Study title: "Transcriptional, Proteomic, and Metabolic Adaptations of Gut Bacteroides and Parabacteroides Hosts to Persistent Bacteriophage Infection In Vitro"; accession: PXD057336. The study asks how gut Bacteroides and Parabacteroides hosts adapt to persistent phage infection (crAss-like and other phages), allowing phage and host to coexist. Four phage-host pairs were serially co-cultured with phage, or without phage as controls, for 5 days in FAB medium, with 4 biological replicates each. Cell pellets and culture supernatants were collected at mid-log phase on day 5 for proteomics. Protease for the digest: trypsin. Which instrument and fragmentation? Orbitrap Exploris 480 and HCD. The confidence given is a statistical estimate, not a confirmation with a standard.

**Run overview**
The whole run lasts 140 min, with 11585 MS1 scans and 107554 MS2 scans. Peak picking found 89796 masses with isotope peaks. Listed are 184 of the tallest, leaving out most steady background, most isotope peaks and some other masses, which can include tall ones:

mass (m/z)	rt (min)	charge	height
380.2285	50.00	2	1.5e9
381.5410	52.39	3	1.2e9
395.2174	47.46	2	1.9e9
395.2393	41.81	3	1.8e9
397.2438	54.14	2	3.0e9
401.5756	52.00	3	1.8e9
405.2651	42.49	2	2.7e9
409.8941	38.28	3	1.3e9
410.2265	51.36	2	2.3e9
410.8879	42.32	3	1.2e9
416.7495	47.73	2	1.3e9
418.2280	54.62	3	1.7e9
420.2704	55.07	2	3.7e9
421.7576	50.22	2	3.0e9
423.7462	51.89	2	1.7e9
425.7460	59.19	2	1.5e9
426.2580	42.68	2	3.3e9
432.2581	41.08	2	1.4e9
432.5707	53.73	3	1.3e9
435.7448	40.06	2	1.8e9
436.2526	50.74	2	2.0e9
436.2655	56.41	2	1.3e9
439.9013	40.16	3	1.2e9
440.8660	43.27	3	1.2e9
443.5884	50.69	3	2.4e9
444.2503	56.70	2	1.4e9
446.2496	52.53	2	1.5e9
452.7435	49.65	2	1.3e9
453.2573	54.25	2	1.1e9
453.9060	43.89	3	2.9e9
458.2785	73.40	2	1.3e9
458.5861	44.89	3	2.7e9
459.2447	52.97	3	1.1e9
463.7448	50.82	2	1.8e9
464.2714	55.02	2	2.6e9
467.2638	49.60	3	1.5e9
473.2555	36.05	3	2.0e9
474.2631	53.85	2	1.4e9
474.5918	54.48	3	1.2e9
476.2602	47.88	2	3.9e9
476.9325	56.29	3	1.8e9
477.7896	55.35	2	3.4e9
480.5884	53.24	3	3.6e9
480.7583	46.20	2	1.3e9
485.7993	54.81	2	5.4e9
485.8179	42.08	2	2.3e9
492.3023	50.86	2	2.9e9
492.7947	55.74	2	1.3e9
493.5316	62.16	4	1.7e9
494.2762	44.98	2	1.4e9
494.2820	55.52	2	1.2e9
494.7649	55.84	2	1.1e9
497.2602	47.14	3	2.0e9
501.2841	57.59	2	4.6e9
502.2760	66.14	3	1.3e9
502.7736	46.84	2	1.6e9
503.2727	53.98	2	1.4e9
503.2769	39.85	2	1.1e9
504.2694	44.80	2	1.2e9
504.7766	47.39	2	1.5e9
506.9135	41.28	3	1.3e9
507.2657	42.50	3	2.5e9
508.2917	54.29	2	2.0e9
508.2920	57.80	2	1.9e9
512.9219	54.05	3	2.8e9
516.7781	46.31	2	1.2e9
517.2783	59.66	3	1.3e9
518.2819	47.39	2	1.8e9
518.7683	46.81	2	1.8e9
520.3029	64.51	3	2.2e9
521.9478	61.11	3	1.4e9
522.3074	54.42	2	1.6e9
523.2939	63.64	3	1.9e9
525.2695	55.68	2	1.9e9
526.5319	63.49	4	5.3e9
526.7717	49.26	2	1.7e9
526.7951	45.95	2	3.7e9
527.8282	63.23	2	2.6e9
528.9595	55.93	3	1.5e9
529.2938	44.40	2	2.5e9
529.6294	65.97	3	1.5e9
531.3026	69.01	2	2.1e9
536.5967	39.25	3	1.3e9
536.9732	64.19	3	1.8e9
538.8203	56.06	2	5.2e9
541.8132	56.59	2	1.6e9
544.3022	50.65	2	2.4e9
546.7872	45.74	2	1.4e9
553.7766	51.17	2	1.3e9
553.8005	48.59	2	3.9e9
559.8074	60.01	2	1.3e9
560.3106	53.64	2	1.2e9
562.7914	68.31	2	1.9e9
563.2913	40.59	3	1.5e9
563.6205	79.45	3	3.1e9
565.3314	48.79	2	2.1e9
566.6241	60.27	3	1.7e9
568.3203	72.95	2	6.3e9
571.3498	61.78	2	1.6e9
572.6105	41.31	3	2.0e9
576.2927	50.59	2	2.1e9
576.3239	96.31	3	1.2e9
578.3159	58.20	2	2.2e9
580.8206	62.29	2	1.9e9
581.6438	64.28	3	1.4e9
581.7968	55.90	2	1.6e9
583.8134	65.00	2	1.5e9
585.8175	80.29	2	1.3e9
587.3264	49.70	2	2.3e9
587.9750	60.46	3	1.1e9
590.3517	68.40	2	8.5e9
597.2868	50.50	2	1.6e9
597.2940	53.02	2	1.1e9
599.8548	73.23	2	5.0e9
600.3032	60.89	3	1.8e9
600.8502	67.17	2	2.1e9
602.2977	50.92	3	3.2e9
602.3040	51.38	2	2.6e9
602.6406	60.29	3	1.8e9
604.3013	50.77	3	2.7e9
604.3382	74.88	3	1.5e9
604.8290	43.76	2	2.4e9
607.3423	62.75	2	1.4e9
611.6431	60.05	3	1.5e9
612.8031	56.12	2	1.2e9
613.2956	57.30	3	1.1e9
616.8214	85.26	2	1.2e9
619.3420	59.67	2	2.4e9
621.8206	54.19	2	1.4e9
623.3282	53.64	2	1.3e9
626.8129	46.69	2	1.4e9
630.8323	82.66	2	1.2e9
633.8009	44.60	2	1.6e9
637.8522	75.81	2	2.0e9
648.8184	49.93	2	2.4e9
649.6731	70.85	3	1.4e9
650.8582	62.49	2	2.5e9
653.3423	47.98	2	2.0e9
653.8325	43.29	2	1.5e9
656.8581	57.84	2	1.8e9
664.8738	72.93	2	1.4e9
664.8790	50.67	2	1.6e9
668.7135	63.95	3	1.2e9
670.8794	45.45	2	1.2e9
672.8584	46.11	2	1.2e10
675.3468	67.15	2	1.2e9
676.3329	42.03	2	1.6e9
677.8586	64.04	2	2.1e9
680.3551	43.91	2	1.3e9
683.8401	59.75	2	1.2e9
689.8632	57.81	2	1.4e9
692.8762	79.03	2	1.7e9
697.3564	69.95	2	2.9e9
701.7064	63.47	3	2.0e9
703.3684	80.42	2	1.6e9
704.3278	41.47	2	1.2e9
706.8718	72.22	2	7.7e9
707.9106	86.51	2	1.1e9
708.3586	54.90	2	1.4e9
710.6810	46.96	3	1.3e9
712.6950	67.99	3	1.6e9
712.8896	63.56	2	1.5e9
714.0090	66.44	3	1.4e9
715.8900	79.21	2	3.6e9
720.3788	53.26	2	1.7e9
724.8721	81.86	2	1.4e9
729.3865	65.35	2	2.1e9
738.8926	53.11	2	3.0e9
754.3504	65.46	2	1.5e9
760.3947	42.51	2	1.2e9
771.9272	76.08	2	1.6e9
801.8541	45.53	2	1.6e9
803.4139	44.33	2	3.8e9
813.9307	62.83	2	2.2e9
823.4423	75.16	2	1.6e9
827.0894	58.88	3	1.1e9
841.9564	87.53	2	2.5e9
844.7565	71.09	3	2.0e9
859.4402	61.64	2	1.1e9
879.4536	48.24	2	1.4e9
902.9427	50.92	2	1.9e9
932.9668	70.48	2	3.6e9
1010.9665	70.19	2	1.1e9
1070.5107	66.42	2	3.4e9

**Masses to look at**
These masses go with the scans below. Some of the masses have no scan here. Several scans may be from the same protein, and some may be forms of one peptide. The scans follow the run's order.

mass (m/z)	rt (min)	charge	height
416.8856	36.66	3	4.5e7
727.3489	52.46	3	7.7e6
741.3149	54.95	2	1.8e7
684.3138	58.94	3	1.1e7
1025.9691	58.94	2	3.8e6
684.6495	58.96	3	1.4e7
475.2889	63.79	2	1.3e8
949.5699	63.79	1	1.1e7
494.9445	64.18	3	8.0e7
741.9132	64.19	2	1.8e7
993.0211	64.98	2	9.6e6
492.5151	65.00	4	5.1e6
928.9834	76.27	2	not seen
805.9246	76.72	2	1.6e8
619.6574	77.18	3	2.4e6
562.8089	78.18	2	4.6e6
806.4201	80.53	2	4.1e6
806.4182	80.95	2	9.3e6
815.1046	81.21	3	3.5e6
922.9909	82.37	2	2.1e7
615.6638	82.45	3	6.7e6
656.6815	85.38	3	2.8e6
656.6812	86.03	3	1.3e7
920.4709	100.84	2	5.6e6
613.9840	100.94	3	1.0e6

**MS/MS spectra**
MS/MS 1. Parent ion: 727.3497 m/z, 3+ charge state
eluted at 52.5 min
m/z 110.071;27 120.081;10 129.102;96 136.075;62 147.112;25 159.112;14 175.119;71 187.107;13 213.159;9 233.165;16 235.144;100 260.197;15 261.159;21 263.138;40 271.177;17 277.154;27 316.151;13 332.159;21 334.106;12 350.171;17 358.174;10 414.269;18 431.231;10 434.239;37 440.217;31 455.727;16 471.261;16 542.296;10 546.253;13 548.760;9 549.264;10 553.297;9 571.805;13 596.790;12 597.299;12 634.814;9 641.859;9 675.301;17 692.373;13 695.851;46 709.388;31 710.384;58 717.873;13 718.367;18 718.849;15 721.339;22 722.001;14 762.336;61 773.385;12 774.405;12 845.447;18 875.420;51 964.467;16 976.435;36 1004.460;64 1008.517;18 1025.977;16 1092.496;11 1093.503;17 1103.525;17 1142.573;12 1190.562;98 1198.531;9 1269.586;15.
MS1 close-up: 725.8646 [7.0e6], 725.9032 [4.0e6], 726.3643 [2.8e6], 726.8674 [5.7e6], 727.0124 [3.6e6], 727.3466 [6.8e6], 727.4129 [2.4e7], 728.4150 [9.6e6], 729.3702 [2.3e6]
ID: KVSNSWAHADEESSVYELK with an M+1 precursor
Match probability: 0.90
Protein: Phenylalanine--tRNA ligase beta subunit (pheT, A0A6N2S8Z9, Bacteroides intestinalis)
What each peak is:
* 110.071 = Imm-H
* 129.102 = y1-H2O
* 136.075 = Imm-Y
* 147.112 = y1
* 260.197 = y2
* 455.727 = b8^2+
* 548.760 = b10^2+
* 549.264 = b10^2+ isotope
* 721.339 = p-NH3^3+
* 773.385 = b7
* 964.467 = b9-NH3
* 976.435 = y17^2+
* 1025.977 = y18^2+
* 1198.531 = y10
* 1269.586 = y11

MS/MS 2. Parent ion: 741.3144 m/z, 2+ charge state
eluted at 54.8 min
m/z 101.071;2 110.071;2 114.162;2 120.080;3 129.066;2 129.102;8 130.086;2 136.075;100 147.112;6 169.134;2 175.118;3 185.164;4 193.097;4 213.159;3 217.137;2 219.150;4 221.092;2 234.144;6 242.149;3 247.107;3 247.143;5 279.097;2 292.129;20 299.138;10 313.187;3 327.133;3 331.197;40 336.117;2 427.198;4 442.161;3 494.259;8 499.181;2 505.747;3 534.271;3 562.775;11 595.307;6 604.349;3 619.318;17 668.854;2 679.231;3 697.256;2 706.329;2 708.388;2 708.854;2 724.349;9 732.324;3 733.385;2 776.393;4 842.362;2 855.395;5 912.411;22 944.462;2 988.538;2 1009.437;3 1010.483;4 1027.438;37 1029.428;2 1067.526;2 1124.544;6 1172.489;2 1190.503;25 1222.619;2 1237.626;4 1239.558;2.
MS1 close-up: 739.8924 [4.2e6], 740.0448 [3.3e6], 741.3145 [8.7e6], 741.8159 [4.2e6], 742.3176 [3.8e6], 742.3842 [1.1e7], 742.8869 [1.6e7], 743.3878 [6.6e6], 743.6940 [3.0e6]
ID: AGYYDGMETYPSK
Match probability: 0.99
Protein: Phenylalanine--tRNA ligase beta subunit (pheT, A0A6N2S8Z9, Bacteroides intestinalis)
What each peak is:
* 101.071 = a2
* 129.066 = b2
* 129.102 = y1-H2O
* 130.086 = y1-NH3
* 136.075 = Imm-Y
* 147.112 = y1
* 193.097 = GY-CO internal
* 221.092 = GY internal
* 234.144 = y2
* 279.097 = YD internal
* 292.129 = b3
* 299.138 = YY-CO internal
* 313.187 = y3-H2O
* 327.133 = YY internal
* 331.197 = y3
* 336.117 = YDG internal
* 442.161 = YYD internal
* 494.259 = y4
* 499.181 = GYYD internal
* 595.307 = y5
* 724.349 = y6
* 855.395 = y7
* 912.411 = y8
* 1009.437 = y9-H2O
* 1027.438 = y9
* 1172.489 = y10-H2O
* 1190.503 = y10

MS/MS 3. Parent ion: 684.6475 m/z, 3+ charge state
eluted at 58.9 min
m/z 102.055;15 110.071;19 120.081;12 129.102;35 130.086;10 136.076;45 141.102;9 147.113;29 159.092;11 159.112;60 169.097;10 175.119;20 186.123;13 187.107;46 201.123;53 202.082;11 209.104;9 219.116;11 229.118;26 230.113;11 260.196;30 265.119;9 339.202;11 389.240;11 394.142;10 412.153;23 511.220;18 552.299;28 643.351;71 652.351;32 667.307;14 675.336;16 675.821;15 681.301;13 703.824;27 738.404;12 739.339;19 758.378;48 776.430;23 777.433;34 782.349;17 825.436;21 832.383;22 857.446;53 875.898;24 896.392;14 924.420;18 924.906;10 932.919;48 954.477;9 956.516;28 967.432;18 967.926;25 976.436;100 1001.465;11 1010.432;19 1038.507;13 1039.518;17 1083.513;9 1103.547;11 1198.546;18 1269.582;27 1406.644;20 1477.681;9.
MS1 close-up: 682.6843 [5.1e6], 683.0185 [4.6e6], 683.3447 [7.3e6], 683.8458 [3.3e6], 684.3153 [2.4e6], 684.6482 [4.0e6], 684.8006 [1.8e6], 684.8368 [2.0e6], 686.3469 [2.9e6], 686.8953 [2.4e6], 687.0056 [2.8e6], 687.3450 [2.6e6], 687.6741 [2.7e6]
ID: VSNSWAHADEESSVYELK with an M+1 precursor
Match probability: 0.99
Protein: Phenylalanine--tRNA ligase beta subunit (pheT, A0A6N2S8Z9, Bacteroides intestinalis)
What each peak is:
* 102.055 = Imm-E
* 110.071 = Imm-H
* 129.102 = y1-H2O
* 130.086 = y1-NH3
* 136.076 = Imm-Y
* 147.113 = y1
* 159.092 = Imm-W
* 159.112 = a2
* 169.097 = b2-H2O
* 187.107 = b2
* 202.082 = SN internal
* 209.104 = AH internal
* 260.196 = y2
* 389.240 = y3
* 552.299 = y4
* 703.824 = y12^2+
* 738.404 = y6
* 739.339 = y13^2+
* 825.436 = y7
* 832.383 = y14^2+
* 875.898 = y15^2+
* 932.919 = y16^2+
* 954.477 = y8
* 967.432 = y17-H2O^2+
* 967.926 = y17-NH3^2+
* 976.436 = y17^2+
* 1083.513 = y9
* 1198.546 = y10
* 1269.582 = y11
* 1406.644 = y12
* 1477.681 = y13

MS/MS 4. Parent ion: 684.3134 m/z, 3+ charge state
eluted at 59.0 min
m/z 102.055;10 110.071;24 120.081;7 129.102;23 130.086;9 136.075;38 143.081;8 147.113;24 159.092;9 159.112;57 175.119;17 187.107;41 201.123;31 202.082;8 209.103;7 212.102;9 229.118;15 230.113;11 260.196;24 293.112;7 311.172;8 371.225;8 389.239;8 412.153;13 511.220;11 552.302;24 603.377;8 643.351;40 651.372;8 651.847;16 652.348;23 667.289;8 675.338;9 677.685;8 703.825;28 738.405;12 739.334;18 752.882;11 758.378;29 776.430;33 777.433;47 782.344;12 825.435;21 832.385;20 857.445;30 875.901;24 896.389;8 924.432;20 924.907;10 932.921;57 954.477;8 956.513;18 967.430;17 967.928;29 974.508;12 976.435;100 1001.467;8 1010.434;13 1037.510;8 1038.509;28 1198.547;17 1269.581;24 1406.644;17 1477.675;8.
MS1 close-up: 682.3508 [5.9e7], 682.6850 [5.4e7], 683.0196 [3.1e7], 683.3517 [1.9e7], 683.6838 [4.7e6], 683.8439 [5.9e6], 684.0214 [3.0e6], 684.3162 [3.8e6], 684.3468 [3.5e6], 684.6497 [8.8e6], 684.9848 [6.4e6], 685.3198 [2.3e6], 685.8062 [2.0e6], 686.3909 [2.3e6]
ID: VSNSWAHADEESSVYELK
Match probability: 0.99
Protein: Phenylalanine--tRNA ligase beta subunit (pheT, A0A6N2S8Z9, Bacteroides intestinalis)
What each peak is:
* 102.055 = Imm-E
* 110.071 = Imm-H
* 129.102 = y1-H2O
* 130.086 = y1-NH3
* 136.075 = Imm-Y
* 147.113 = y1
* 159.092 = Imm-W
* 159.112 = a2
* 187.107 = b2
* 202.082 = SN internal
* 209.103 = AH internal
* 260.196 = y2
* 293.112 = YE internal
* 371.225 = y3-H2O
* 389.239 = y3
* 552.302 = y4
* 651.372 = y5
* 703.825 = y12^2+
* 738.405 = y6
* 825.435 = y7
* 832.385 = y14^2+
* 875.901 = y15^2+
* 932.921 = y16^2+
* 954.477 = y8
* 967.430 = y17-H2O^2+
* 967.928 = y17-NH3^2+
* 976.435 = y17^2+
* 1198.547 = y10
* 1269.581 = y11
* 1406.644 = y12
* 1477.675 = y13

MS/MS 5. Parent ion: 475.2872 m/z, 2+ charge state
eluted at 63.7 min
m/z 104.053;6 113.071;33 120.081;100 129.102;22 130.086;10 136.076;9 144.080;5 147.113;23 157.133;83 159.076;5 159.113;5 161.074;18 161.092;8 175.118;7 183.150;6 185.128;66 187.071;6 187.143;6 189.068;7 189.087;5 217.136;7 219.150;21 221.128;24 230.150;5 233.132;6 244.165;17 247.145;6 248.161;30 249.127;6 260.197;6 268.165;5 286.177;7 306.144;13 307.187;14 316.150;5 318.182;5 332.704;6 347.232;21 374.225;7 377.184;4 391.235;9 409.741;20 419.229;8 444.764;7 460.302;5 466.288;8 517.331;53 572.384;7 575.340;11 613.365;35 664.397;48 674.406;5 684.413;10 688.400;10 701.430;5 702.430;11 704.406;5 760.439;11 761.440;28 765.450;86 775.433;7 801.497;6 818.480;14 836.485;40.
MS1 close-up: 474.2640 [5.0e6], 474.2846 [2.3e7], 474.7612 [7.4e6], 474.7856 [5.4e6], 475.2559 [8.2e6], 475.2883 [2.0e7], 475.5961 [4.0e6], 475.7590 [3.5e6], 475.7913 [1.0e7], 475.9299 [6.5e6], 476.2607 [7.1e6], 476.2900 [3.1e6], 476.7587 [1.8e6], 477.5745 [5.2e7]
ID: LATFGIVTK
Match probability: 0.99
Protein: Phenylalanine--tRNA ligase beta subunit (pheT, A0A6N2S8Z9, Bacteroides intestinalis)
What each peak is:
* 120.081 = Imm-F
* 129.102 = y1-H2O
* 130.086 = y1-NH3
* 147.113 = y1
* 157.133 = a2
* 185.128 = b2
* 230.150 = y2-H2O
* 248.161 = y2
* 268.165 = b3-H2O
* 286.177 = b3
* 306.144 = TFG internal
* 318.182 = FGI internal
* 332.704 = y6^2+
* 347.232 = y3
* 374.225 = y7-H2O^2+
* 377.184 = ATFG internal
* 409.741 = y8-H2O^2+
* 419.229 = TFGI internal
* 466.288 = p-H2O^2+
* 517.331 = y5
* 664.397 = y6
* 684.413 = b7-H2O
* 765.450 = y7
* 818.480 = y8-H2O
* 836.485 = y8

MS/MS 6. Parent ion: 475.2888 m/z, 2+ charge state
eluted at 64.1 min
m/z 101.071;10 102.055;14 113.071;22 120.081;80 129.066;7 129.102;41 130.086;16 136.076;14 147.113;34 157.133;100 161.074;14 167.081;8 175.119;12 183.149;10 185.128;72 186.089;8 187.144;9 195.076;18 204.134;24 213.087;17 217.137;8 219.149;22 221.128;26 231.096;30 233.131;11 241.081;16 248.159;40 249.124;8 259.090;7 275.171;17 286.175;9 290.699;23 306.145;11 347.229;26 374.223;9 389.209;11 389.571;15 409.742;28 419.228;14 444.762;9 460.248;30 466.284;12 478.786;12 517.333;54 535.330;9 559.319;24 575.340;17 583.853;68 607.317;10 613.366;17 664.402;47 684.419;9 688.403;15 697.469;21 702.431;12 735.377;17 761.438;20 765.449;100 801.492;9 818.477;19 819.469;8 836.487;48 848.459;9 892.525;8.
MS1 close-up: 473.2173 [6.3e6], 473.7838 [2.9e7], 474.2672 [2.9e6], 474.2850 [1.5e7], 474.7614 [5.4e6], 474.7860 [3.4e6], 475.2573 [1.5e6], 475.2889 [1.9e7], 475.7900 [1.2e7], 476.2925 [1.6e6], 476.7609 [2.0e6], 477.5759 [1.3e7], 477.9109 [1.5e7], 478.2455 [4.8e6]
The same precursor as scan 5 and at about the same time. The peaks in common include that scan's b3, y1, y2, y3, y5, y6, y7 and y8.
ID: LATFGIVTK
Match probability: 0.99
Protein: Phenylalanine--tRNA ligase beta subunit (pheT, A0A6N2S8Z9, Bacteroides intestinalis)
What each peak is:
* 120.081 = Imm-F
* 129.102 = y1-H2O
* 130.086 = y1-NH3
* 147.113 = y1
* 157.133 = a2
* 185.128 = b2
* 221.128 = TF-CO internal
* 248.159 = y2
* 249.124 = TF internal
* 286.175 = b3
* 306.145 = TFG internal
* 347.229 = y3
* 374.223 = y7-H2O^2+
* 409.742 = y8-H2O^2+
* 419.228 = TFGI internal
* 466.284 = p-H2O^2+
* 517.333 = y5
* 664.402 = y6
* 765.449 = y7
* 818.477 = y8-H2O
* 836.487 = y8

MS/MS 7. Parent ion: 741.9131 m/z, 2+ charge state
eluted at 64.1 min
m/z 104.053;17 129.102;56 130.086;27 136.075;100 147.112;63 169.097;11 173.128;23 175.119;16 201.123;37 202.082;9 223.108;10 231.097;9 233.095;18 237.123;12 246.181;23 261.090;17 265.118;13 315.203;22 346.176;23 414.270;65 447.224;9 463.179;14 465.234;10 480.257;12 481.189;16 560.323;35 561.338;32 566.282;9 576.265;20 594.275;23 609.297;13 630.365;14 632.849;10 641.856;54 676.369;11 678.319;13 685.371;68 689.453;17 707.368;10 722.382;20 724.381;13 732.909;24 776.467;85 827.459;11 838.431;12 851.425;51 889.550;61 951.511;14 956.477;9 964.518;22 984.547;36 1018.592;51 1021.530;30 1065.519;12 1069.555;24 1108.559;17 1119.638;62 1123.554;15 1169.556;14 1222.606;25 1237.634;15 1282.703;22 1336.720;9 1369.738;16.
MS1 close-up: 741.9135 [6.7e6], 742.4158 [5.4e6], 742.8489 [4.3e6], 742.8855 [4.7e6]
ID: ISYTEISKFPAVK
Match probability: 0.99
Protein: Phenylalanine--tRNA ligase beta subunit (pheT, A0A6N2S8Z9, Bacteroides intestinalis)
What each peak is:
* 129.102 = y1-H2O
* 130.086 = y1-NH3
* 136.075 = Imm-Y
* 147.112 = y1
* 169.097 = PA internal
* 173.128 = a2
* 201.123 = b2
* 231.097 = TE internal
* 237.123 = YT-CO internal
* 246.181 = y2
* 265.118 = YT internal
* 346.176 = b3-H2O
* 414.270 = y4
* 447.224 = b4-H2O
* 465.234 = b4
* 481.189 = SYTE internal
* 560.323 = y10^2+
* 561.338 = y5
* 566.282 = a5
* 576.265 = b5-H2O
* 594.275 = b5
* 632.849 = y11-H2O^2+
* 641.856 = y11^2+
* 676.369 = y12-H2O^2+
* 685.371 = y12^2+
* 732.909 = p-H2O^2+
* 776.467 = y7
* 889.550 = y8
* 1018.592 = y9
* 1069.555 = b9
* 1119.638 = y10
* 1237.634 = b11
* 1282.703 = y11
* 1336.720 = b12
* 1369.738 = y12
Further peaks fit a co-eluting peptide: MENSGIELEAAYR/2 at m/z 741.85, with y1 175.119, b2 261.090, y4 480.257, y5 609.297, y6 722.382, y7 851.425, y9 1021.530, y10 1108.559, y11 1222.606

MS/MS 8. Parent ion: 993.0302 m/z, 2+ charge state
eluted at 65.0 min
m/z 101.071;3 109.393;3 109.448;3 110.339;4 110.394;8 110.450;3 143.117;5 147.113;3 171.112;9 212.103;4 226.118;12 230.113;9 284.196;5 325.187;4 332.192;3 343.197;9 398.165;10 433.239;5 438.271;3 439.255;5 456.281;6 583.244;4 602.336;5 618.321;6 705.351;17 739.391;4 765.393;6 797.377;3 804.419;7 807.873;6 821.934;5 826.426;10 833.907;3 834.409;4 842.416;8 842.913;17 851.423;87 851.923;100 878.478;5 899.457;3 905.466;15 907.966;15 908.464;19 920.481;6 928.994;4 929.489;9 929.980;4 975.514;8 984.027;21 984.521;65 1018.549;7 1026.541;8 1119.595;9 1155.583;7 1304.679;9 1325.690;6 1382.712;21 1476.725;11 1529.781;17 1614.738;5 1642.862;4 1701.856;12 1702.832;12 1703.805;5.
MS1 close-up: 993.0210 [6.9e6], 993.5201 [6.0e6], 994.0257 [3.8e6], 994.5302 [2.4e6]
ID: QTLLFGGLESISHNANRK
Match probability: 0.99
Protein: Phenylalanine--tRNA ligase beta subunit (pheT, A0A6N2S8Z9, Bacteroides intestinalis)
What each peak is:
* 101.071 = a1
* 147.113 = y1
* 212.103 = b2-H2O
* 230.113 = b2
* 325.187 = b3-H2O
* 343.197 = b3
* 438.271 = b4-H2O
* 439.255 = b4-NH3
* 456.281 = b4
* 602.336 = y5
* 739.391 = y6
* 765.393 = y14^2+
* 821.934 = y15^2+
* 826.426 = y7
* 878.478 = y16^2+
* 920.481 = y17-NH3^2+
* 928.994 = y17^2+
* 929.489 = y17^2+ isotope
* 984.027 = p-H2O^2+
* 984.521 = p-NH3^2+
* 1026.541 = y9
* 1155.583 = y10
* 1325.690 = y12
* 1382.712 = y13
* 1529.781 = y14
* 1642.862 = y15
Further peaks fit a co-eluting peptide: GILPQGDGQTLTVSGQTNAK/2 at m/z 993.02, with b2 171.112, b3 284.196, y3 332.192, y4 433.239, y6 618.321, y7 705.351, y8 804.419, y9 905.466, y10 1018.549, y11 1119.595, y13 1304.679, y15 1476.725

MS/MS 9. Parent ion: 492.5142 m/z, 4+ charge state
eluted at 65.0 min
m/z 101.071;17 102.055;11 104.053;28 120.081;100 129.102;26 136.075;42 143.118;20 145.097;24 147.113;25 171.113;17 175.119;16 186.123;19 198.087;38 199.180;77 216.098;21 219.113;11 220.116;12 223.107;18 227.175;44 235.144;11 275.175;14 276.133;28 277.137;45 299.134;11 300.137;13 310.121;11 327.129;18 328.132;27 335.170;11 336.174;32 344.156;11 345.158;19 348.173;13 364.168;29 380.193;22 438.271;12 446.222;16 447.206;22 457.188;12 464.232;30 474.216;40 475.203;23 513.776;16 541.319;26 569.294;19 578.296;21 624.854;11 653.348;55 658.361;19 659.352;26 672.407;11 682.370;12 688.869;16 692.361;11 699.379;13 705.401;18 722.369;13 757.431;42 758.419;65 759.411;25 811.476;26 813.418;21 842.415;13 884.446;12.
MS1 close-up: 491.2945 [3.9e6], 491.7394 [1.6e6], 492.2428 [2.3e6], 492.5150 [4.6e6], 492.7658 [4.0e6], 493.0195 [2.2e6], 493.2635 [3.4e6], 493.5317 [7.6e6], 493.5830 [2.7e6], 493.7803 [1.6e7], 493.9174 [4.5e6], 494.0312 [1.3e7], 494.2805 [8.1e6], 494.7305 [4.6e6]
ID: QT[Dehydrated]LLFGGLESISHNANRK
Match probability: 0.15
Alternatives: QTLLFGGLE[Dehydrated]SISHNANRK (0.10)
Protein: Phenylalanine--tRNA ligase beta subunit (pheT, A0A6N2S8Z9, Bacteroides intestinalis), if the peptide is right
What each peak is under the best match:
* 101.071 = a1
* 102.055 = Imm-E
* 120.081 = Imm-F
* 129.102 = y1-H2O
* 147.113 = y1
* 438.271 = b4
* 513.776 = y9^2+
* 569.294 = y10-H2O^2+
* 578.296 = y10^2+
* 699.379 = b7
* 722.369 = y6-NH3
* 813.418 = y15-NH3^2+

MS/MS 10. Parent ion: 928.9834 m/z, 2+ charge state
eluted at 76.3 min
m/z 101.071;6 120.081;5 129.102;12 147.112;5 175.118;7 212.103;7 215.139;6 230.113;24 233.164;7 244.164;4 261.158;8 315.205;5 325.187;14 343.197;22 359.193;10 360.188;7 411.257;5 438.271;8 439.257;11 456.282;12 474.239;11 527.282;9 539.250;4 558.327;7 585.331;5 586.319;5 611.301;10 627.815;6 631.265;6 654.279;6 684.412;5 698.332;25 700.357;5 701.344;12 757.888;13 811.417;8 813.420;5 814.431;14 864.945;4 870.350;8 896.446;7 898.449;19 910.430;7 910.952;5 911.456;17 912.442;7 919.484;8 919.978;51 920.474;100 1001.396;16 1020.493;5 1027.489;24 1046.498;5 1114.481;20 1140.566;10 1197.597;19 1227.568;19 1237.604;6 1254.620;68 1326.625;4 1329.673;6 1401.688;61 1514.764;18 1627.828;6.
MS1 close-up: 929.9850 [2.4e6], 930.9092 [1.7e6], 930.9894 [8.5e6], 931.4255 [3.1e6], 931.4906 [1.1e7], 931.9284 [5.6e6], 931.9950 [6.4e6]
Compared with scan 8, the neutral mass is about 128.09 Da lighter. The peaks in common include scan 8's b2, b3 and b4. Moved by the same mass: that scan's y5 to 474.239 (y4 here), y6 to 611.301 (y5 here), y7 to 698.332 (y6 here), y9 to 898.449 (y8 here), y10 to 1027.489 (y9 here).
ID: QTLLFGGLESISHNANR
Match probability: 0.99
Protein: Phenylalanine--tRNA ligase beta subunit (pheT, A0A6N2S8Z9, Bacteroides intestinalis)
What each peak is:
* 101.071 = a1
* 120.081 = Imm-F
* 175.118 = y1
* 212.103 = b2-H2O
* 215.139 = TL internal
* 230.113 = b2
* 233.164 = LF-CO internal
* 261.158 = LF internal
* 315.205 = a3
* 325.187 = b3-H2O
* 343.197 = b3
* 438.271 = b4-H2O
* 439.257 = b4-NH3
* 456.282 = b4
* 474.239 = y4
* 585.331 = b5-H2O
* 586.319 = b5-NH3
* 611.301 = y5
* 627.815 = y12^2+
* 698.332 = y6
* 700.357 = b7-NH3
* 701.344 = y13^2+
* 757.888 = y14^2+
* 811.417 = y7
* 814.431 = y15^2+
* 864.945 = y16^2+
* 898.449 = y8
* 919.978 = p-H2O^2+
* 920.474 = p-NH3^2+
* 1027.489 = y9
* 1140.566 = y10
* 1197.597 = y11
* 1237.604 = y12-NH3
* 1254.620 = y12
* 1401.688 = y13
* 1514.764 = y14

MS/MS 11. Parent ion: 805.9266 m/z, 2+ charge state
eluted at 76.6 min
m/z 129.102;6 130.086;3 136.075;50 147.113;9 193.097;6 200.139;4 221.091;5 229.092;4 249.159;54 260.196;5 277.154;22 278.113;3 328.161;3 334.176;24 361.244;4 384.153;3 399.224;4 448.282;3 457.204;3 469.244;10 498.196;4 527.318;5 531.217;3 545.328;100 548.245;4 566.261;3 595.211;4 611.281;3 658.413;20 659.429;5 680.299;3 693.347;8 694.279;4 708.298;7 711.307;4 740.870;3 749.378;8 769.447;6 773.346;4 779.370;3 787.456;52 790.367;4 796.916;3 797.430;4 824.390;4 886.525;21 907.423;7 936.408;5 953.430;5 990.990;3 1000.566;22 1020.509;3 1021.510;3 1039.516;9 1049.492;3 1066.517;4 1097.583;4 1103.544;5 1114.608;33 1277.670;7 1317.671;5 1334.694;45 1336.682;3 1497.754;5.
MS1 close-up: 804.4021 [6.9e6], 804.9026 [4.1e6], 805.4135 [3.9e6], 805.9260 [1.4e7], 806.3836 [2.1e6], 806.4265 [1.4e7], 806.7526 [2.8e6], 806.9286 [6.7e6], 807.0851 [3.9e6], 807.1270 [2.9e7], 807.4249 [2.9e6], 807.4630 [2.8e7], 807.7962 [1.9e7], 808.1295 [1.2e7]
ID: IYGYNNVEIPSTLK
Match probability: 0.99
Protein: Phenylalanine--tRNA ligase beta subunit (pheT, A0A6N2S8Z9, Bacteroides intestinalis)
What each peak is:
* 129.102 = y1-H2O
* 130.086 = y1-NH3
* 136.075 = Imm-Y
* 147.113 = y1
* 193.097 = YG-CO internal
* 221.091 = YG internal
* 229.092 = NN internal
* 249.159 = a2
* 260.196 = y2
* 277.154 = b2
* 278.113 = YN internal
* 328.161 = NNV internal
* 334.176 = b3
* 361.244 = y3
* 384.153 = YGY internal
* 399.224 = IPST internal
* 457.204 = NNVE internal
* 498.196 = YGYN internal
* 527.318 = y5-H2O
* 545.328 = y5
* 611.281 = b5
* 658.413 = y6
* 708.298 = b6-NH3
* 740.870 = y13-NH3^2+
* 749.378 = y13^2+
* 769.447 = y7-H2O
* 787.456 = y7
* 796.916 = p-H2O^2+
* 824.390 = b7
* 886.525 = y8
* 936.408 = b8-NH3
* 953.430 = b8
* 1000.566 = y9
* 1049.492 = b9-NH3
* 1066.517 = b9
* 1097.583 = y10-NH3
* 1114.608 = y10
* 1277.670 = y11
* 1317.671 = y12-NH3
* 1334.694 = y12
* 1497.754 = y13

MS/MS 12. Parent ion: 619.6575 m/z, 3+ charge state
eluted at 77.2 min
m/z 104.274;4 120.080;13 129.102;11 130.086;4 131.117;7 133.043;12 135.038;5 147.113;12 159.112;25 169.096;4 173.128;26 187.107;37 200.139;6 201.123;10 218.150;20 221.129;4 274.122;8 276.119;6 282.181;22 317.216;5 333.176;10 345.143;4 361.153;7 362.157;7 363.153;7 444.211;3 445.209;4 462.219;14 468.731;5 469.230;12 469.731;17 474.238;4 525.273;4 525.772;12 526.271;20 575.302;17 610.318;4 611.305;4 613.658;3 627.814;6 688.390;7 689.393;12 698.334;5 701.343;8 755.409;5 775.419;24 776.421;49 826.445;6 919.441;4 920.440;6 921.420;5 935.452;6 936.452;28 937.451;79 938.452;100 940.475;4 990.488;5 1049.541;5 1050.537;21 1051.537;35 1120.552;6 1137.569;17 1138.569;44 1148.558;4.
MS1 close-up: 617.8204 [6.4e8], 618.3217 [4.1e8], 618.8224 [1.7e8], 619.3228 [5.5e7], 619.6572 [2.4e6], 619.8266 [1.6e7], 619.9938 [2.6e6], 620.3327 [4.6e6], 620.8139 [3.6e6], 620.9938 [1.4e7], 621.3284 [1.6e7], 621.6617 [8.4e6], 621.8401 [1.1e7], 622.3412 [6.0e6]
Same neutral mass as scan 10, in a different charge state. Shared peaks include that scan's y4, y5, y6, y12^2+ and y13^2+.
ID: QTLLFGGLESISHNANR
Match probability: 0.75
Alternatives: LSNIYKDEYGTEIIAK (0.05)
Protein: Phenylalanine--tRNA ligase beta subunit (pheT, A0A6N2S8Z9, Bacteroides intestinalis), if the peptide is right
What each peak is under the best match:
* 120.080 = Imm-F
* 474.238 = y4
* 611.305 = y5
* 613.658 = p-H2O^3+
* 627.814 = y12^2+
* 698.334 = y6
* 701.343 = y13^2+

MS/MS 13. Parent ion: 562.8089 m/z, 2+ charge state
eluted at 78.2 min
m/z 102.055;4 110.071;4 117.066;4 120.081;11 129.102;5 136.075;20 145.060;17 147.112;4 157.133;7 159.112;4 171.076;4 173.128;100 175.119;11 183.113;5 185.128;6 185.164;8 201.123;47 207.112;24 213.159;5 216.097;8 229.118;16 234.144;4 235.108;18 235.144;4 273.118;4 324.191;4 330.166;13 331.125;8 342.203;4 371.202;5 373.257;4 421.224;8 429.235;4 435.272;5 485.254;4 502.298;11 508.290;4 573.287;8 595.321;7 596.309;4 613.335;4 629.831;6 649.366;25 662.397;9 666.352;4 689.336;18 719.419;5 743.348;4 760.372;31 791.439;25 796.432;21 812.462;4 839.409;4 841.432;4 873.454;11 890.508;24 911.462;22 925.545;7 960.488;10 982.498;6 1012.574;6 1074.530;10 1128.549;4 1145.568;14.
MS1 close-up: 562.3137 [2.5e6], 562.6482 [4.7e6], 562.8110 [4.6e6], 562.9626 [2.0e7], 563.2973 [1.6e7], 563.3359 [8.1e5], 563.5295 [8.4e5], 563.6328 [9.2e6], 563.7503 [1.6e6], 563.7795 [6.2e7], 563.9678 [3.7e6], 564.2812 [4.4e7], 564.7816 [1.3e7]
ID: AYVENIFLR
Match probability: 0.99
Protein: Phenylalanine--tRNA ligase beta subunit (pheT, A0A6N2S8Z9, Bacteroides intestinalis)
What each peak is:
* 102.055 = Imm-E
* 120.081 = Imm-F
* 136.075 = Imm-Y
* 175.119 = y1
* 207.112 = a2
* 235.108 = b2
* 435.272 = y3
* 662.397 = y5
* 791.439 = y6
* 890.508 = y7
Further peaks fit a co-eluting peptide: SLEVIANSLAGFNHSK/3 at m/z 562.96, with y1 147.112, b2 201.123, y2 234.144, b3 330.166, y3 371.202, b4 429.235, y6 689.336, y7 760.372, y8 873.454, y9 960.488, y10 1074.530, y11 1145.568

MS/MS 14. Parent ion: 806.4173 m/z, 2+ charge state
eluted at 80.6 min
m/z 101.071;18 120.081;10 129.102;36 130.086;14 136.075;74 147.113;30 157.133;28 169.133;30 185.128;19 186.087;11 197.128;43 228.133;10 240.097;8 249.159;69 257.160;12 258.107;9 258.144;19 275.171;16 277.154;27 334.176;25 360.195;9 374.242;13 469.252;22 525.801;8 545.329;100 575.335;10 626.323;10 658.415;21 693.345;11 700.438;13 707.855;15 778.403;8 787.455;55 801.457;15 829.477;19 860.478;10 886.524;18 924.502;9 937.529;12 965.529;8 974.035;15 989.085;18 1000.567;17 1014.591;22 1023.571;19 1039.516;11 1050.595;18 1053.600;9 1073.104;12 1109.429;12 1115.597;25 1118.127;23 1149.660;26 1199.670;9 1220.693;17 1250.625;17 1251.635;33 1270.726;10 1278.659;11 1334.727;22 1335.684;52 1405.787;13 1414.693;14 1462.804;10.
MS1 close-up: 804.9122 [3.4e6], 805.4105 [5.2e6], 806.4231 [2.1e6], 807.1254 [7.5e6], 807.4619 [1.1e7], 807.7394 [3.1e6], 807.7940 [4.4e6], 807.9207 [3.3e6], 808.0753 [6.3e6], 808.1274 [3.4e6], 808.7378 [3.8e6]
Relative to scan 11, the neutral mass is about 0.98 Da heavier. Shared peaks include that scan's b2, b3, y1, y5, y6, y7, y8 and y9. Moved by the same mass: that scan's y10 to 1115.597, y11 to 1278.659, y12 to 1335.684.
ID: IYGYN[Deamidated]NVEIPSTLK
Match probability: 0.98
Protein: Phenylalanine--tRNA ligase beta subunit (pheT, A0A6N2S8Z9, Bacteroides intestinalis)
What each peak is:
* 129.102 = y1-H2O
* 130.086 = y1-NH3
* 136.075 = Imm-Y
* 147.113 = y1
* 249.159 = a2
* 277.154 = b2
* 334.176 = b3
* 545.329 = y5
* 658.415 = y6
* 787.455 = y7
* 886.524 = y8
* 1000.567 = y9
* 1115.597 = y10
* 1278.659 = y11
* 1335.684 = y12

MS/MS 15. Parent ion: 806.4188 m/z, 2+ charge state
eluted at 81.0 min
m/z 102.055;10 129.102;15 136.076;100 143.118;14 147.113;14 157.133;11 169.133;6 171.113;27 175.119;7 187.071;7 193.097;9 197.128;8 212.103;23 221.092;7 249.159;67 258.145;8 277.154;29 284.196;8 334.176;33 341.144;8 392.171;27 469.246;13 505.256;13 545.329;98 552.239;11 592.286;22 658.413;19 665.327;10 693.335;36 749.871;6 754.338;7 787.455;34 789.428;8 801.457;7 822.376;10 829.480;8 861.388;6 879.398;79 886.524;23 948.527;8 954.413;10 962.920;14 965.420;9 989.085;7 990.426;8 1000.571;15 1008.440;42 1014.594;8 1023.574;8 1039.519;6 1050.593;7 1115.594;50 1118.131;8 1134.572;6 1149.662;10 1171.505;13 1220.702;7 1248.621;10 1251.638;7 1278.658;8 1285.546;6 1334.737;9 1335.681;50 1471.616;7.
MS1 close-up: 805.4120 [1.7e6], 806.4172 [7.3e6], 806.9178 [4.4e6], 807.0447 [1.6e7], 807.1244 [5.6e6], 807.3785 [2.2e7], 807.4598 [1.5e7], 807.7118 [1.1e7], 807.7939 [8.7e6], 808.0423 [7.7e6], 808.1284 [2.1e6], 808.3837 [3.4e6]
Same precursor as scan 14 and at about the same time. The peaks in common include scan 14's y5, y6, y7, y8, y9, y10, y11 and y12.
ID: IYGYN[Deamidated]NVEIPSTLK
Match probability: 0.95
Protein: Phenylalanine--tRNA ligase beta subunit (pheT, A0A6N2S8Z9, Bacteroides intestinalis)
What each peak is:
* 102.055 = Imm-E
* 129.102 = y1-H2O
* 136.076 = Imm-Y
* 147.113 = y1
* 193.097 = YG-CO internal
* 221.092 = YG internal
* 249.159 = a2
* 277.154 = b2
* 334.176 = b3
* 545.329 = y5
* 658.413 = y6
* 749.871 = y13^2+
* 787.455 = y7
* 886.524 = y8
* 954.413 = b8
* 1000.571 = y9
* 1115.594 = y10
* 1278.658 = y11
* 1335.681 = y12

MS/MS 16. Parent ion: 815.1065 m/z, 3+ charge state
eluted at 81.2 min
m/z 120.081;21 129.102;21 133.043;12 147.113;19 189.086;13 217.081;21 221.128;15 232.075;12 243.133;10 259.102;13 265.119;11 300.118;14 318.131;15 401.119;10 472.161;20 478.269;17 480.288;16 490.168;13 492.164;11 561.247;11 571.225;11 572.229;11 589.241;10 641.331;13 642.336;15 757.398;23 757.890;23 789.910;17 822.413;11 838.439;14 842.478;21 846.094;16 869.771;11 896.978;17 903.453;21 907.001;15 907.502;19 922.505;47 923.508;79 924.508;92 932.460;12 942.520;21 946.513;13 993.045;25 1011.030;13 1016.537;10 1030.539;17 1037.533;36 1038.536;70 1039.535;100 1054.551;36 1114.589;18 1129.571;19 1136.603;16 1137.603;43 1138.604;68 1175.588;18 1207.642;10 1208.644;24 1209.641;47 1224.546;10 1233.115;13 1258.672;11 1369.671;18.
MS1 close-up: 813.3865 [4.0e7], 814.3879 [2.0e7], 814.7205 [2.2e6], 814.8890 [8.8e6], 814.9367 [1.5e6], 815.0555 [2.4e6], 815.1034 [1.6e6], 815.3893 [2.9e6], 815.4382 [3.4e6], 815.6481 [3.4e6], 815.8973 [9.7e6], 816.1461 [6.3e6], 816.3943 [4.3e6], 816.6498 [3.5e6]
ID: ITNETAEGLTLAVPPYRVDVQR with an M+1 precursor
Match probability: 0.60
Protein: Phenylalanine--tRNA ligase beta subunit (pheT, A0A6N2S8Z9, Bacteroides intestinalis), if the peptide is right
What each peak is:
* 842.478 = y15^2+
* 907.001 = y16^2+
* 907.502 = y16^2+ isotope
* 942.520 = y17^2+
* 993.045 = y18^2+
* 1114.589 = y20^2+

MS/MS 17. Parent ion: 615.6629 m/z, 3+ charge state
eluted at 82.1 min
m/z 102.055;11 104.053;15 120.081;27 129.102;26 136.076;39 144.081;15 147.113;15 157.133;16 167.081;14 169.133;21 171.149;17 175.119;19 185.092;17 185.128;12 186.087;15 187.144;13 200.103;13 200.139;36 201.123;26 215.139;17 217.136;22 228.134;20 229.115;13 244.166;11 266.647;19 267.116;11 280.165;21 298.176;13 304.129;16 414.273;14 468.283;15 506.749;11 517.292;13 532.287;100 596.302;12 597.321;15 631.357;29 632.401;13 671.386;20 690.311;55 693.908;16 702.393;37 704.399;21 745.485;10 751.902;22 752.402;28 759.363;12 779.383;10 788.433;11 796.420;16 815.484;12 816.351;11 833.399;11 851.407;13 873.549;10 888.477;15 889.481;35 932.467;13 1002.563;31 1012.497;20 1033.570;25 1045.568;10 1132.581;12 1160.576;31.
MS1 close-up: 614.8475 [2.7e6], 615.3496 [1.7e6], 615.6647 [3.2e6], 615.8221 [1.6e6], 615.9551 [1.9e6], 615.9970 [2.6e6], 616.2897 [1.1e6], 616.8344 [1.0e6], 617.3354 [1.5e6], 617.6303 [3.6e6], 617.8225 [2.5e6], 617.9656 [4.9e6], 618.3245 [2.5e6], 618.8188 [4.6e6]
ID: ITNETAEGLTLAVPPYR
Match probability: 0.90
Protein: Phenylalanine--tRNA ligase beta subunit (pheT, A0A6N2S8Z9, Bacteroides intestinalis)
What each peak is:
* 102.055 = Imm-E
* 136.076 = Imm-Y
* 175.119 = y1
* 187.144 = a2
* 215.139 = b2
* 266.647 = y4^2+
* 532.287 = y4
* 631.357 = y5
* 702.393 = y6
* 815.484 = y7
* 1012.497 = b10-H2O

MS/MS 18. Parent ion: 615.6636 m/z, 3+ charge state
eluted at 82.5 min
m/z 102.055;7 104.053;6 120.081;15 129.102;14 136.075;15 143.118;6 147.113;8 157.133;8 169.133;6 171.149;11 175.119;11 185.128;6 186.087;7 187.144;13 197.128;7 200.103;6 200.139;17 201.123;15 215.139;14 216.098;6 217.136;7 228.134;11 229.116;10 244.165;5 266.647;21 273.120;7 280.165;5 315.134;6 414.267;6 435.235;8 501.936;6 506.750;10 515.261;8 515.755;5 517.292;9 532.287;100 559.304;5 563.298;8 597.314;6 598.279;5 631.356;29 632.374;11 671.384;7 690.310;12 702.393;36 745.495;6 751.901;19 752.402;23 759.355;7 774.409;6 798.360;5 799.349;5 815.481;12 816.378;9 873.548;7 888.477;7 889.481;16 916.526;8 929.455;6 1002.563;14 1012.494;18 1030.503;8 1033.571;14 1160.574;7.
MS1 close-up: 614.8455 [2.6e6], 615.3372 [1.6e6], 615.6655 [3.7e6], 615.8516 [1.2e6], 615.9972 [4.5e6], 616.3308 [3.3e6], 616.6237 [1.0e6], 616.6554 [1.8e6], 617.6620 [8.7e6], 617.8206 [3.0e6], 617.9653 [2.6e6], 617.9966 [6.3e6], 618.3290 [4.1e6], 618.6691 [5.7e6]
The same precursor as scan 17 and at about the same time. Recurring here: scan 17's b2, y1, y4, y4^2+, y5, y6 and y7.
ID: ITNETAEGLTLAVPPYR
Match probability: 0.99
Protein: Phenylalanine--tRNA ligase beta subunit (pheT, A0A6N2S8Z9, Bacteroides intestinalis)
What each peak is:
* 102.055 = Imm-E
* 136.075 = Imm-Y
* 157.133 = LA-CO internal
* 175.119 = y1
* 185.128 = LA internal
* 187.144 = a2
* 197.128 = b2-H2O
* 215.139 = b2
* 216.098 = TN internal
* 266.647 = y4^2+
* 435.235 = y3
* 515.261 = y4-NH3
* 532.287 = y4
* 631.356 = y5
* 702.393 = y6
* 759.355 = b7
* 798.360 = b8-H2O
* 799.349 = b8-NH3
* 815.481 = y7
* 816.378 = b8
* 916.526 = y8
* 929.455 = b9
* 1012.494 = b10-H2O
* 1030.503 = b10

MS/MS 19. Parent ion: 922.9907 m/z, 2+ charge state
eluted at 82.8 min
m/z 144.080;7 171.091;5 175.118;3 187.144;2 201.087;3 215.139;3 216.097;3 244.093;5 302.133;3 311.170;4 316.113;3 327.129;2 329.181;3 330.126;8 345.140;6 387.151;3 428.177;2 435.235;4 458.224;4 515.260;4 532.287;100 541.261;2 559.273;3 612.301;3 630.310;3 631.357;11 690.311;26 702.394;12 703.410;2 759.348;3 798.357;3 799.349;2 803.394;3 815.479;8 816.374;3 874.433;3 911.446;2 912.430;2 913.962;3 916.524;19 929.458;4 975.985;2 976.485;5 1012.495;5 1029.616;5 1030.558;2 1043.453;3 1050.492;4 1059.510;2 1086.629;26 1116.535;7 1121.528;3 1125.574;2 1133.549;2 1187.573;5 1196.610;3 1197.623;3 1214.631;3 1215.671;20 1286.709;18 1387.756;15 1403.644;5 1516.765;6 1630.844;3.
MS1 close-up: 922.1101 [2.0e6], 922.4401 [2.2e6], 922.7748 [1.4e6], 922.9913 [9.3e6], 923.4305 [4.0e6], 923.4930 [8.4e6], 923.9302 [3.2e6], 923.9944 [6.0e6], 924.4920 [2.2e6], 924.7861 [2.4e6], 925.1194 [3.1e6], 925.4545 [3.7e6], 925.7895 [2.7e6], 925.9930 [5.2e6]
Same neutral mass as scan 17, in a different charge state. Recurring here: scan 17's b2, y1, y4, y5, y6 and y7.
ID: ITNETAEGLTLAVPPYR
Match probability: 0.99
Protein: Phenylalanine--tRNA ligase beta subunit (pheT, A0A6N2S8Z9, Bacteroides intestinalis)
What each peak is:
* 175.118 = y1
* 187.144 = a2
* 201.087 = AE internal
* 215.139 = b2
* 216.097 = TN internal
* 244.093 = NE internal
* 302.133 = ETA internal
* 311.170 = b3-H2O
* 327.129 = TNE-H2O internal
* 329.181 = b3
* 345.140 = TNE internal
* 435.235 = y3
* 458.224 = b4
* 515.260 = y4-NH3
* 532.287 = y4
* 541.261 = b5-H2O
* 559.273 = b5
* 612.301 = b6-H2O
* 630.310 = b6
* 631.357 = y5
* 702.394 = y6
* 759.348 = b7
* 798.357 = b8-H2O
* 799.349 = b8-NH3
* 815.479 = y7
* 816.374 = b8
* 911.446 = b9-H2O
* 912.430 = b9-NH3
* 916.524 = y8
* 929.458 = b9
* 1012.495 = b10-H2O
* 1029.616 = y9
* 1086.629 = y10
* 1125.574 = b11-H2O
* 1196.610 = b12-H2O
* 1197.623 = b12-H2O isotope
* 1214.631 = b12
* 1215.671 = y11
* 1286.709 = y12
* 1387.756 = y13
* 1630.844 = y15

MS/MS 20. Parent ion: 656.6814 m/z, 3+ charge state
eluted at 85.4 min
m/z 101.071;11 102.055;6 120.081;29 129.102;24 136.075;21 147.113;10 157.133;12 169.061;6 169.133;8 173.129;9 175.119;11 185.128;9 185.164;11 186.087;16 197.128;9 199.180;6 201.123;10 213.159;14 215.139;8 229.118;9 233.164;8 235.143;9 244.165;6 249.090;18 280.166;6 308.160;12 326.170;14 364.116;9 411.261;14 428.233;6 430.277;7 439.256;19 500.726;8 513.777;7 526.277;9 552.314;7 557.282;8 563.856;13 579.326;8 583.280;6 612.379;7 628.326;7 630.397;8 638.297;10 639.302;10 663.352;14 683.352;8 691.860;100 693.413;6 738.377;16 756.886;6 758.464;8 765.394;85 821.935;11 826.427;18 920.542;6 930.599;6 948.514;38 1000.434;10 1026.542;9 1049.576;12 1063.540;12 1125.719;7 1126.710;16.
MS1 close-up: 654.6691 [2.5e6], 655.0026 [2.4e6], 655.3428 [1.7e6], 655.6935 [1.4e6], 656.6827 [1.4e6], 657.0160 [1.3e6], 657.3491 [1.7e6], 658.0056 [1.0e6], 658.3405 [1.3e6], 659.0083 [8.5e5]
Compared with scan 8, this peptide measures about 17.02 Da lighter. The peaks in common include that scan's y1, y7, y9, y14^2+ and y15^2+. Shifted by that mass: that scan's b3 to 326.170, b4 to 439.256.
ID: [Gln->pyro-Glu]-QTLLFGGLESISHNANRK
Match probability: 0.90
Protein: Phenylalanine--tRNA ligase beta subunit (pheT, A0A6N2S8Z9, Bacteroides intestinalis)
What each peak is:
* 101.071 = Imm-Q
* 102.055 = Imm-E
* 120.081 = Imm-F
* 129.102 = y1-H2O
* 147.113 = y1
* 308.160 = b3-H2O
* 326.170 = b3
* 411.261 = a4
* 439.256 = b4
* 513.777 = y9^2+
* 663.352 = y12^2+
* 691.860 = y13^2+
* 756.886 = y14-NH3^2+
* 765.394 = y14^2+
* 821.935 = y15^2+
* 826.427 = y7
* 1026.542 = y9

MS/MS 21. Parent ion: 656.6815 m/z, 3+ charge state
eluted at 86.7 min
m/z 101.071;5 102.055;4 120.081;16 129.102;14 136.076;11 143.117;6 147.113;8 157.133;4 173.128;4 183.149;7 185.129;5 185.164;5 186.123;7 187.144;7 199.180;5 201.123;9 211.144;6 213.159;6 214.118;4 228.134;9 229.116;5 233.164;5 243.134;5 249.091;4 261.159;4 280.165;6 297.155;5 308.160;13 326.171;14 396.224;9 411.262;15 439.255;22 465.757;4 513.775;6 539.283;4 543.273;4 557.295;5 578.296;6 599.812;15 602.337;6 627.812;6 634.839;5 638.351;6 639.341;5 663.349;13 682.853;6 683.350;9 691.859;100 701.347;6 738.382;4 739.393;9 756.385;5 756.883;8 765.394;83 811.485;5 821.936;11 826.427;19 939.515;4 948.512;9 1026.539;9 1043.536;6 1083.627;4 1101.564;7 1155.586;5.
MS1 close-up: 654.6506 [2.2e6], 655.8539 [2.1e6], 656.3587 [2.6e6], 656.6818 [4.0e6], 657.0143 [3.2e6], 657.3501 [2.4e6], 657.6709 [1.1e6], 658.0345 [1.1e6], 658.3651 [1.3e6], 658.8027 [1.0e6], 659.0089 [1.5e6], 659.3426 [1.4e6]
The same precursor as scan 20. Recurring here: that scan's y1, y7, y9, y9^2+, y12^2+, y13^2+, y14^2+ and y15^2+.
ID: [Gln->pyro-Glu]-QTLLFGGLESISHNANRK
Match probability: 0.99
Protein: Phenylalanine--tRNA ligase beta subunit (pheT, A0A6N2S8Z9, Bacteroides intestinalis)
What each peak is:
* 101.071 = Imm-Q
* 102.055 = Imm-E
* 120.081 = Imm-F
* 129.102 = y1-H2O
* 147.113 = y1
* 173.128 = SI-CO internal
* 201.123 = SI internal
* 228.134 = GGL internal
* 233.164 = LF-CO internal
* 243.134 = LE internal
* 261.159 = LF internal
* 308.160 = b3-H2O
* 326.171 = b3
* 411.262 = a4
* 439.255 = b4
* 513.775 = y9^2+
* 578.296 = y10^2+
* 602.337 = y5
* 634.839 = y11^2+
* 663.349 = y12^2+
* 682.853 = y13-H2O^2+
* 683.350 = y13-H2O^2+ isotope
* 691.859 = y13^2+
* 739.393 = y6
* 756.385 = y14-H2O^2+
* 756.883 = y14-NH3^2+
* 765.394 = y14^2+
* 821.936 = y15^2+
* 826.427 = y7
* 939.515 = y8
* 1026.539 = y9
* 1155.586 = y10

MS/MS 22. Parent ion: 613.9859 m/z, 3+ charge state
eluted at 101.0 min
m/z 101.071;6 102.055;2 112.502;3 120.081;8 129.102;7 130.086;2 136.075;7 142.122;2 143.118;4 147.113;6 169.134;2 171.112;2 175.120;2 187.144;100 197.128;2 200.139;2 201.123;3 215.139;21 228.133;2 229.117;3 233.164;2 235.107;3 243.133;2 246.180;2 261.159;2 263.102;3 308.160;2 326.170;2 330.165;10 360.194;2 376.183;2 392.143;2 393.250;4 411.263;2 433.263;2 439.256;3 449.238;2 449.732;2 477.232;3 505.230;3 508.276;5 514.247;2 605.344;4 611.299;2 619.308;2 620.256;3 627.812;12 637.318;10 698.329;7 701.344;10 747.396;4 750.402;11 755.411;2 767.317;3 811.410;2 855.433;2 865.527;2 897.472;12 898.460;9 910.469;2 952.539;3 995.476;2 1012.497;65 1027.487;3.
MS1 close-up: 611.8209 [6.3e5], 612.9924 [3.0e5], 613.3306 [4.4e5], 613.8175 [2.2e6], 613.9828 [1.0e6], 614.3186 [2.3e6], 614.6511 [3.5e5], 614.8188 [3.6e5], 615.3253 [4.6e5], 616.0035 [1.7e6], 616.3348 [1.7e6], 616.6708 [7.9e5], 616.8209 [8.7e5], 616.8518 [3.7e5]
Relative to scan 10, the neutral mass is about 17.02 Da lighter. Recurring here: that scan's y1, y5, y6, y7, y9, y12^2+ and y13^2+. Shifted by that mass: that scan's b4 to 439.256.
ID: [Gln->pyro-Glu]-QTLLFGGLESISHNANR
Match probability: 0.99
Protein: Phenylalanine--tRNA ligase beta subunit (pheT, A0A6N2S8Z9, Bacteroides intestinalis)
What each peak is:
* 101.071 = Imm-Q
* 102.055 = Imm-E
* 120.081 = Imm-F
* 175.120 = y1
* 228.133 = GGL internal
* 308.160 = b3-H2O
* 326.170 = b3
* 360.194 = y3
* 439.256 = b4
* 449.732 = y8^2+
* 514.247 = y9^2+
* 611.299 = y5
* 627.812 = y12^2+
* 698.329 = y6
* 701.344 = y13^2+
* 811.410 = y7
* 1012.497 = b10-NH3
* 1027.487 = y9
Further peaks fit a co-eluting peptide: TIDFIEDFVK/2 at m/z 613.82, with y1 147.113, b2 215.139, y2 246.180, b3 330.165, y3 393.250, b4 477.232, y4 508.276, y5 637.318, y6 750.402, y7 897.472

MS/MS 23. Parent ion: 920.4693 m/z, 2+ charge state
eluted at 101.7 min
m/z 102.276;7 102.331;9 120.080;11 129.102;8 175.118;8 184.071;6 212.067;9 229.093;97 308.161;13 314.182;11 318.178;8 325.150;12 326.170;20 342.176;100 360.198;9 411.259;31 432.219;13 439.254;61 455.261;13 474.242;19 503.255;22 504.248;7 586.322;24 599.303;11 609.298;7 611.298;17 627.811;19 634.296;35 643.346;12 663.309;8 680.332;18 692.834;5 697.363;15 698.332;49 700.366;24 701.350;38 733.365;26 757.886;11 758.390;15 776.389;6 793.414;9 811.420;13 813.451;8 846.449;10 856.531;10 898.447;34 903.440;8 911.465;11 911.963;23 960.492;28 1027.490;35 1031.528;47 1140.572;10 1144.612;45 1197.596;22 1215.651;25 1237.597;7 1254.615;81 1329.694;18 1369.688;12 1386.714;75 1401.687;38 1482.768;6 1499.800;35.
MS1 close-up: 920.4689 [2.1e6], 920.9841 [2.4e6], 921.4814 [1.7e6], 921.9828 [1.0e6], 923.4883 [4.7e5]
Same neutral mass as scan 22, at another charge. Shared peaks include that scan's y1, y3, y5, y6, y7, y9, y12^2+ and y13^2+.
ID: [Gln->pyro-Glu]-QTLLFGGLESISHNANR
Match probability: 0.99
Protein: Phenylalanine--tRNA ligase beta subunit (pheT, A0A6N2S8Z9, Bacteroides intestinalis)
What each peak is:
* 120.080 = Imm-F
* 175.118 = y1
* 308.161 = b3-H2O
* 326.170 = b3
* 360.198 = y3
* 411.259 = a4
* 439.254 = b4
* 474.242 = y4
* 586.322 = b5
* 599.303 = y11^2+
* 611.298 = y5
* 627.811 = y12^2+
* 643.346 = b6
* 692.834 = y13-NH3^2+
* 698.332 = y6
* 700.366 = b7
* 701.350 = y13^2+
* 757.886 = y14^2+
* 758.390 = y14^2+ isotope
* 776.389 = b15^2+
* 811.420 = y7
* 813.451 = b8
* 898.447 = y8
* 911.465 = p-H2O^2+
* 911.963 = p-NH3^2+
* 1027.490 = y9
* 1140.572 = y10
* 1197.596 = y11
* 1237.597 = y12-NH3
* 1254.615 = y12
* 1401.687 = y13
Further peaks fit a co-eluting peptide: NNLLGNALANIVMANGNK/2 at m/z 920.99, with b2 229.093, y3 318.178, b3 342.176, y4 432.219, b4 455.261, y5 503.255, y6 634.296, b7 697.363, y7 733.365, y8 846.449, y9 960.492, y10 1031.528, y11 1144.612, y12 1215.651, y13 1329.694, y14 1386.714, y15 1499.800

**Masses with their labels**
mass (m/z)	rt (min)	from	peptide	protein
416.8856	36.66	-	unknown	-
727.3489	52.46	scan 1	KVSNSWAHADEESSVYELK with an M+1 precursor	pheT
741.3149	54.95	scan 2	AGYYDGMETYPSK	pheT
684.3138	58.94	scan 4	VSNSWAHADEESSVYELK	pheT
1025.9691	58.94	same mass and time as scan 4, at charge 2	VSNSWAHADEESSVYELK	pheT
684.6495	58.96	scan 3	VSNSWAHADEESSVYELK with an M+1 precursor	pheT
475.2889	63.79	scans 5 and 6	LATFGIVTK	pheT
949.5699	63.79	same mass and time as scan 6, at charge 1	LATFGIVTK	pheT
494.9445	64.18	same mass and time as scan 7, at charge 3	ISYTEISKFPAVK	pheT
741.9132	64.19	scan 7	ISYTEISKFPAVK	pheT
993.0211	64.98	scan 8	QTLLFGGLESISHNANRK	pheT
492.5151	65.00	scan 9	QT[Dehydrated]LLFGGLESISHNANRK (only a guess)	pheT, if the peptide is right
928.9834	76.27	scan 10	QTLLFGGLESISHNANR	pheT
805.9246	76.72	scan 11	IYGYNNVEIPSTLK	pheT
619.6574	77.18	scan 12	QTLLFGGLESISHNANR (uncertain)	pheT, if the peptide is right
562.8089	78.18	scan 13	AYVENIFLR	pheT
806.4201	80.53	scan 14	IYGYN[Deamidated]NVEIPSTLK	pheT
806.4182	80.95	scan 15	IYGYN[Deamidated]NVEIPSTLK	pheT
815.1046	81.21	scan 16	ITNETAEGLTLAVPPYRVDVQR with an M+1 precursor (uncertain)	pheT, if the peptide is right
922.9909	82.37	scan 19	ITNETAEGLTLAVPPYR	pheT
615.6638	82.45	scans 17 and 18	ITNETAEGLTLAVPPYR	pheT
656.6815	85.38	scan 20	[Gln->pyro-Glu]-QTLLFGGLESISHNANRK	pheT
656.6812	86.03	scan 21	[Gln->pyro-Glu]-QTLLFGGLESISHNANRK	pheT
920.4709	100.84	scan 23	[Gln->pyro-Glu]-QTLLFGGLESISHNANR	pheT
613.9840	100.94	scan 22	[Gln->pyro-Glu]-QTLLFGGLESISHNANR	pheT

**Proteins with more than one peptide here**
- Scans 1, 2, 3, 4, 5, 6, 7, 8, 10, 11, 13, 14, 15, 17, 18, 19, 20, 21, 22 and 23: 10 peptides of Phenylalanine--tRNA ligase beta subunit (pheT, A0A6N2S8Z9, Bacteroides intestinalis). These scans cover residues 449-465, 481-494, 533-545, 563-580, 623-650, 682-690 and 721-733 of its 820 residues. Scans 9, 12 and 16 may belong here too.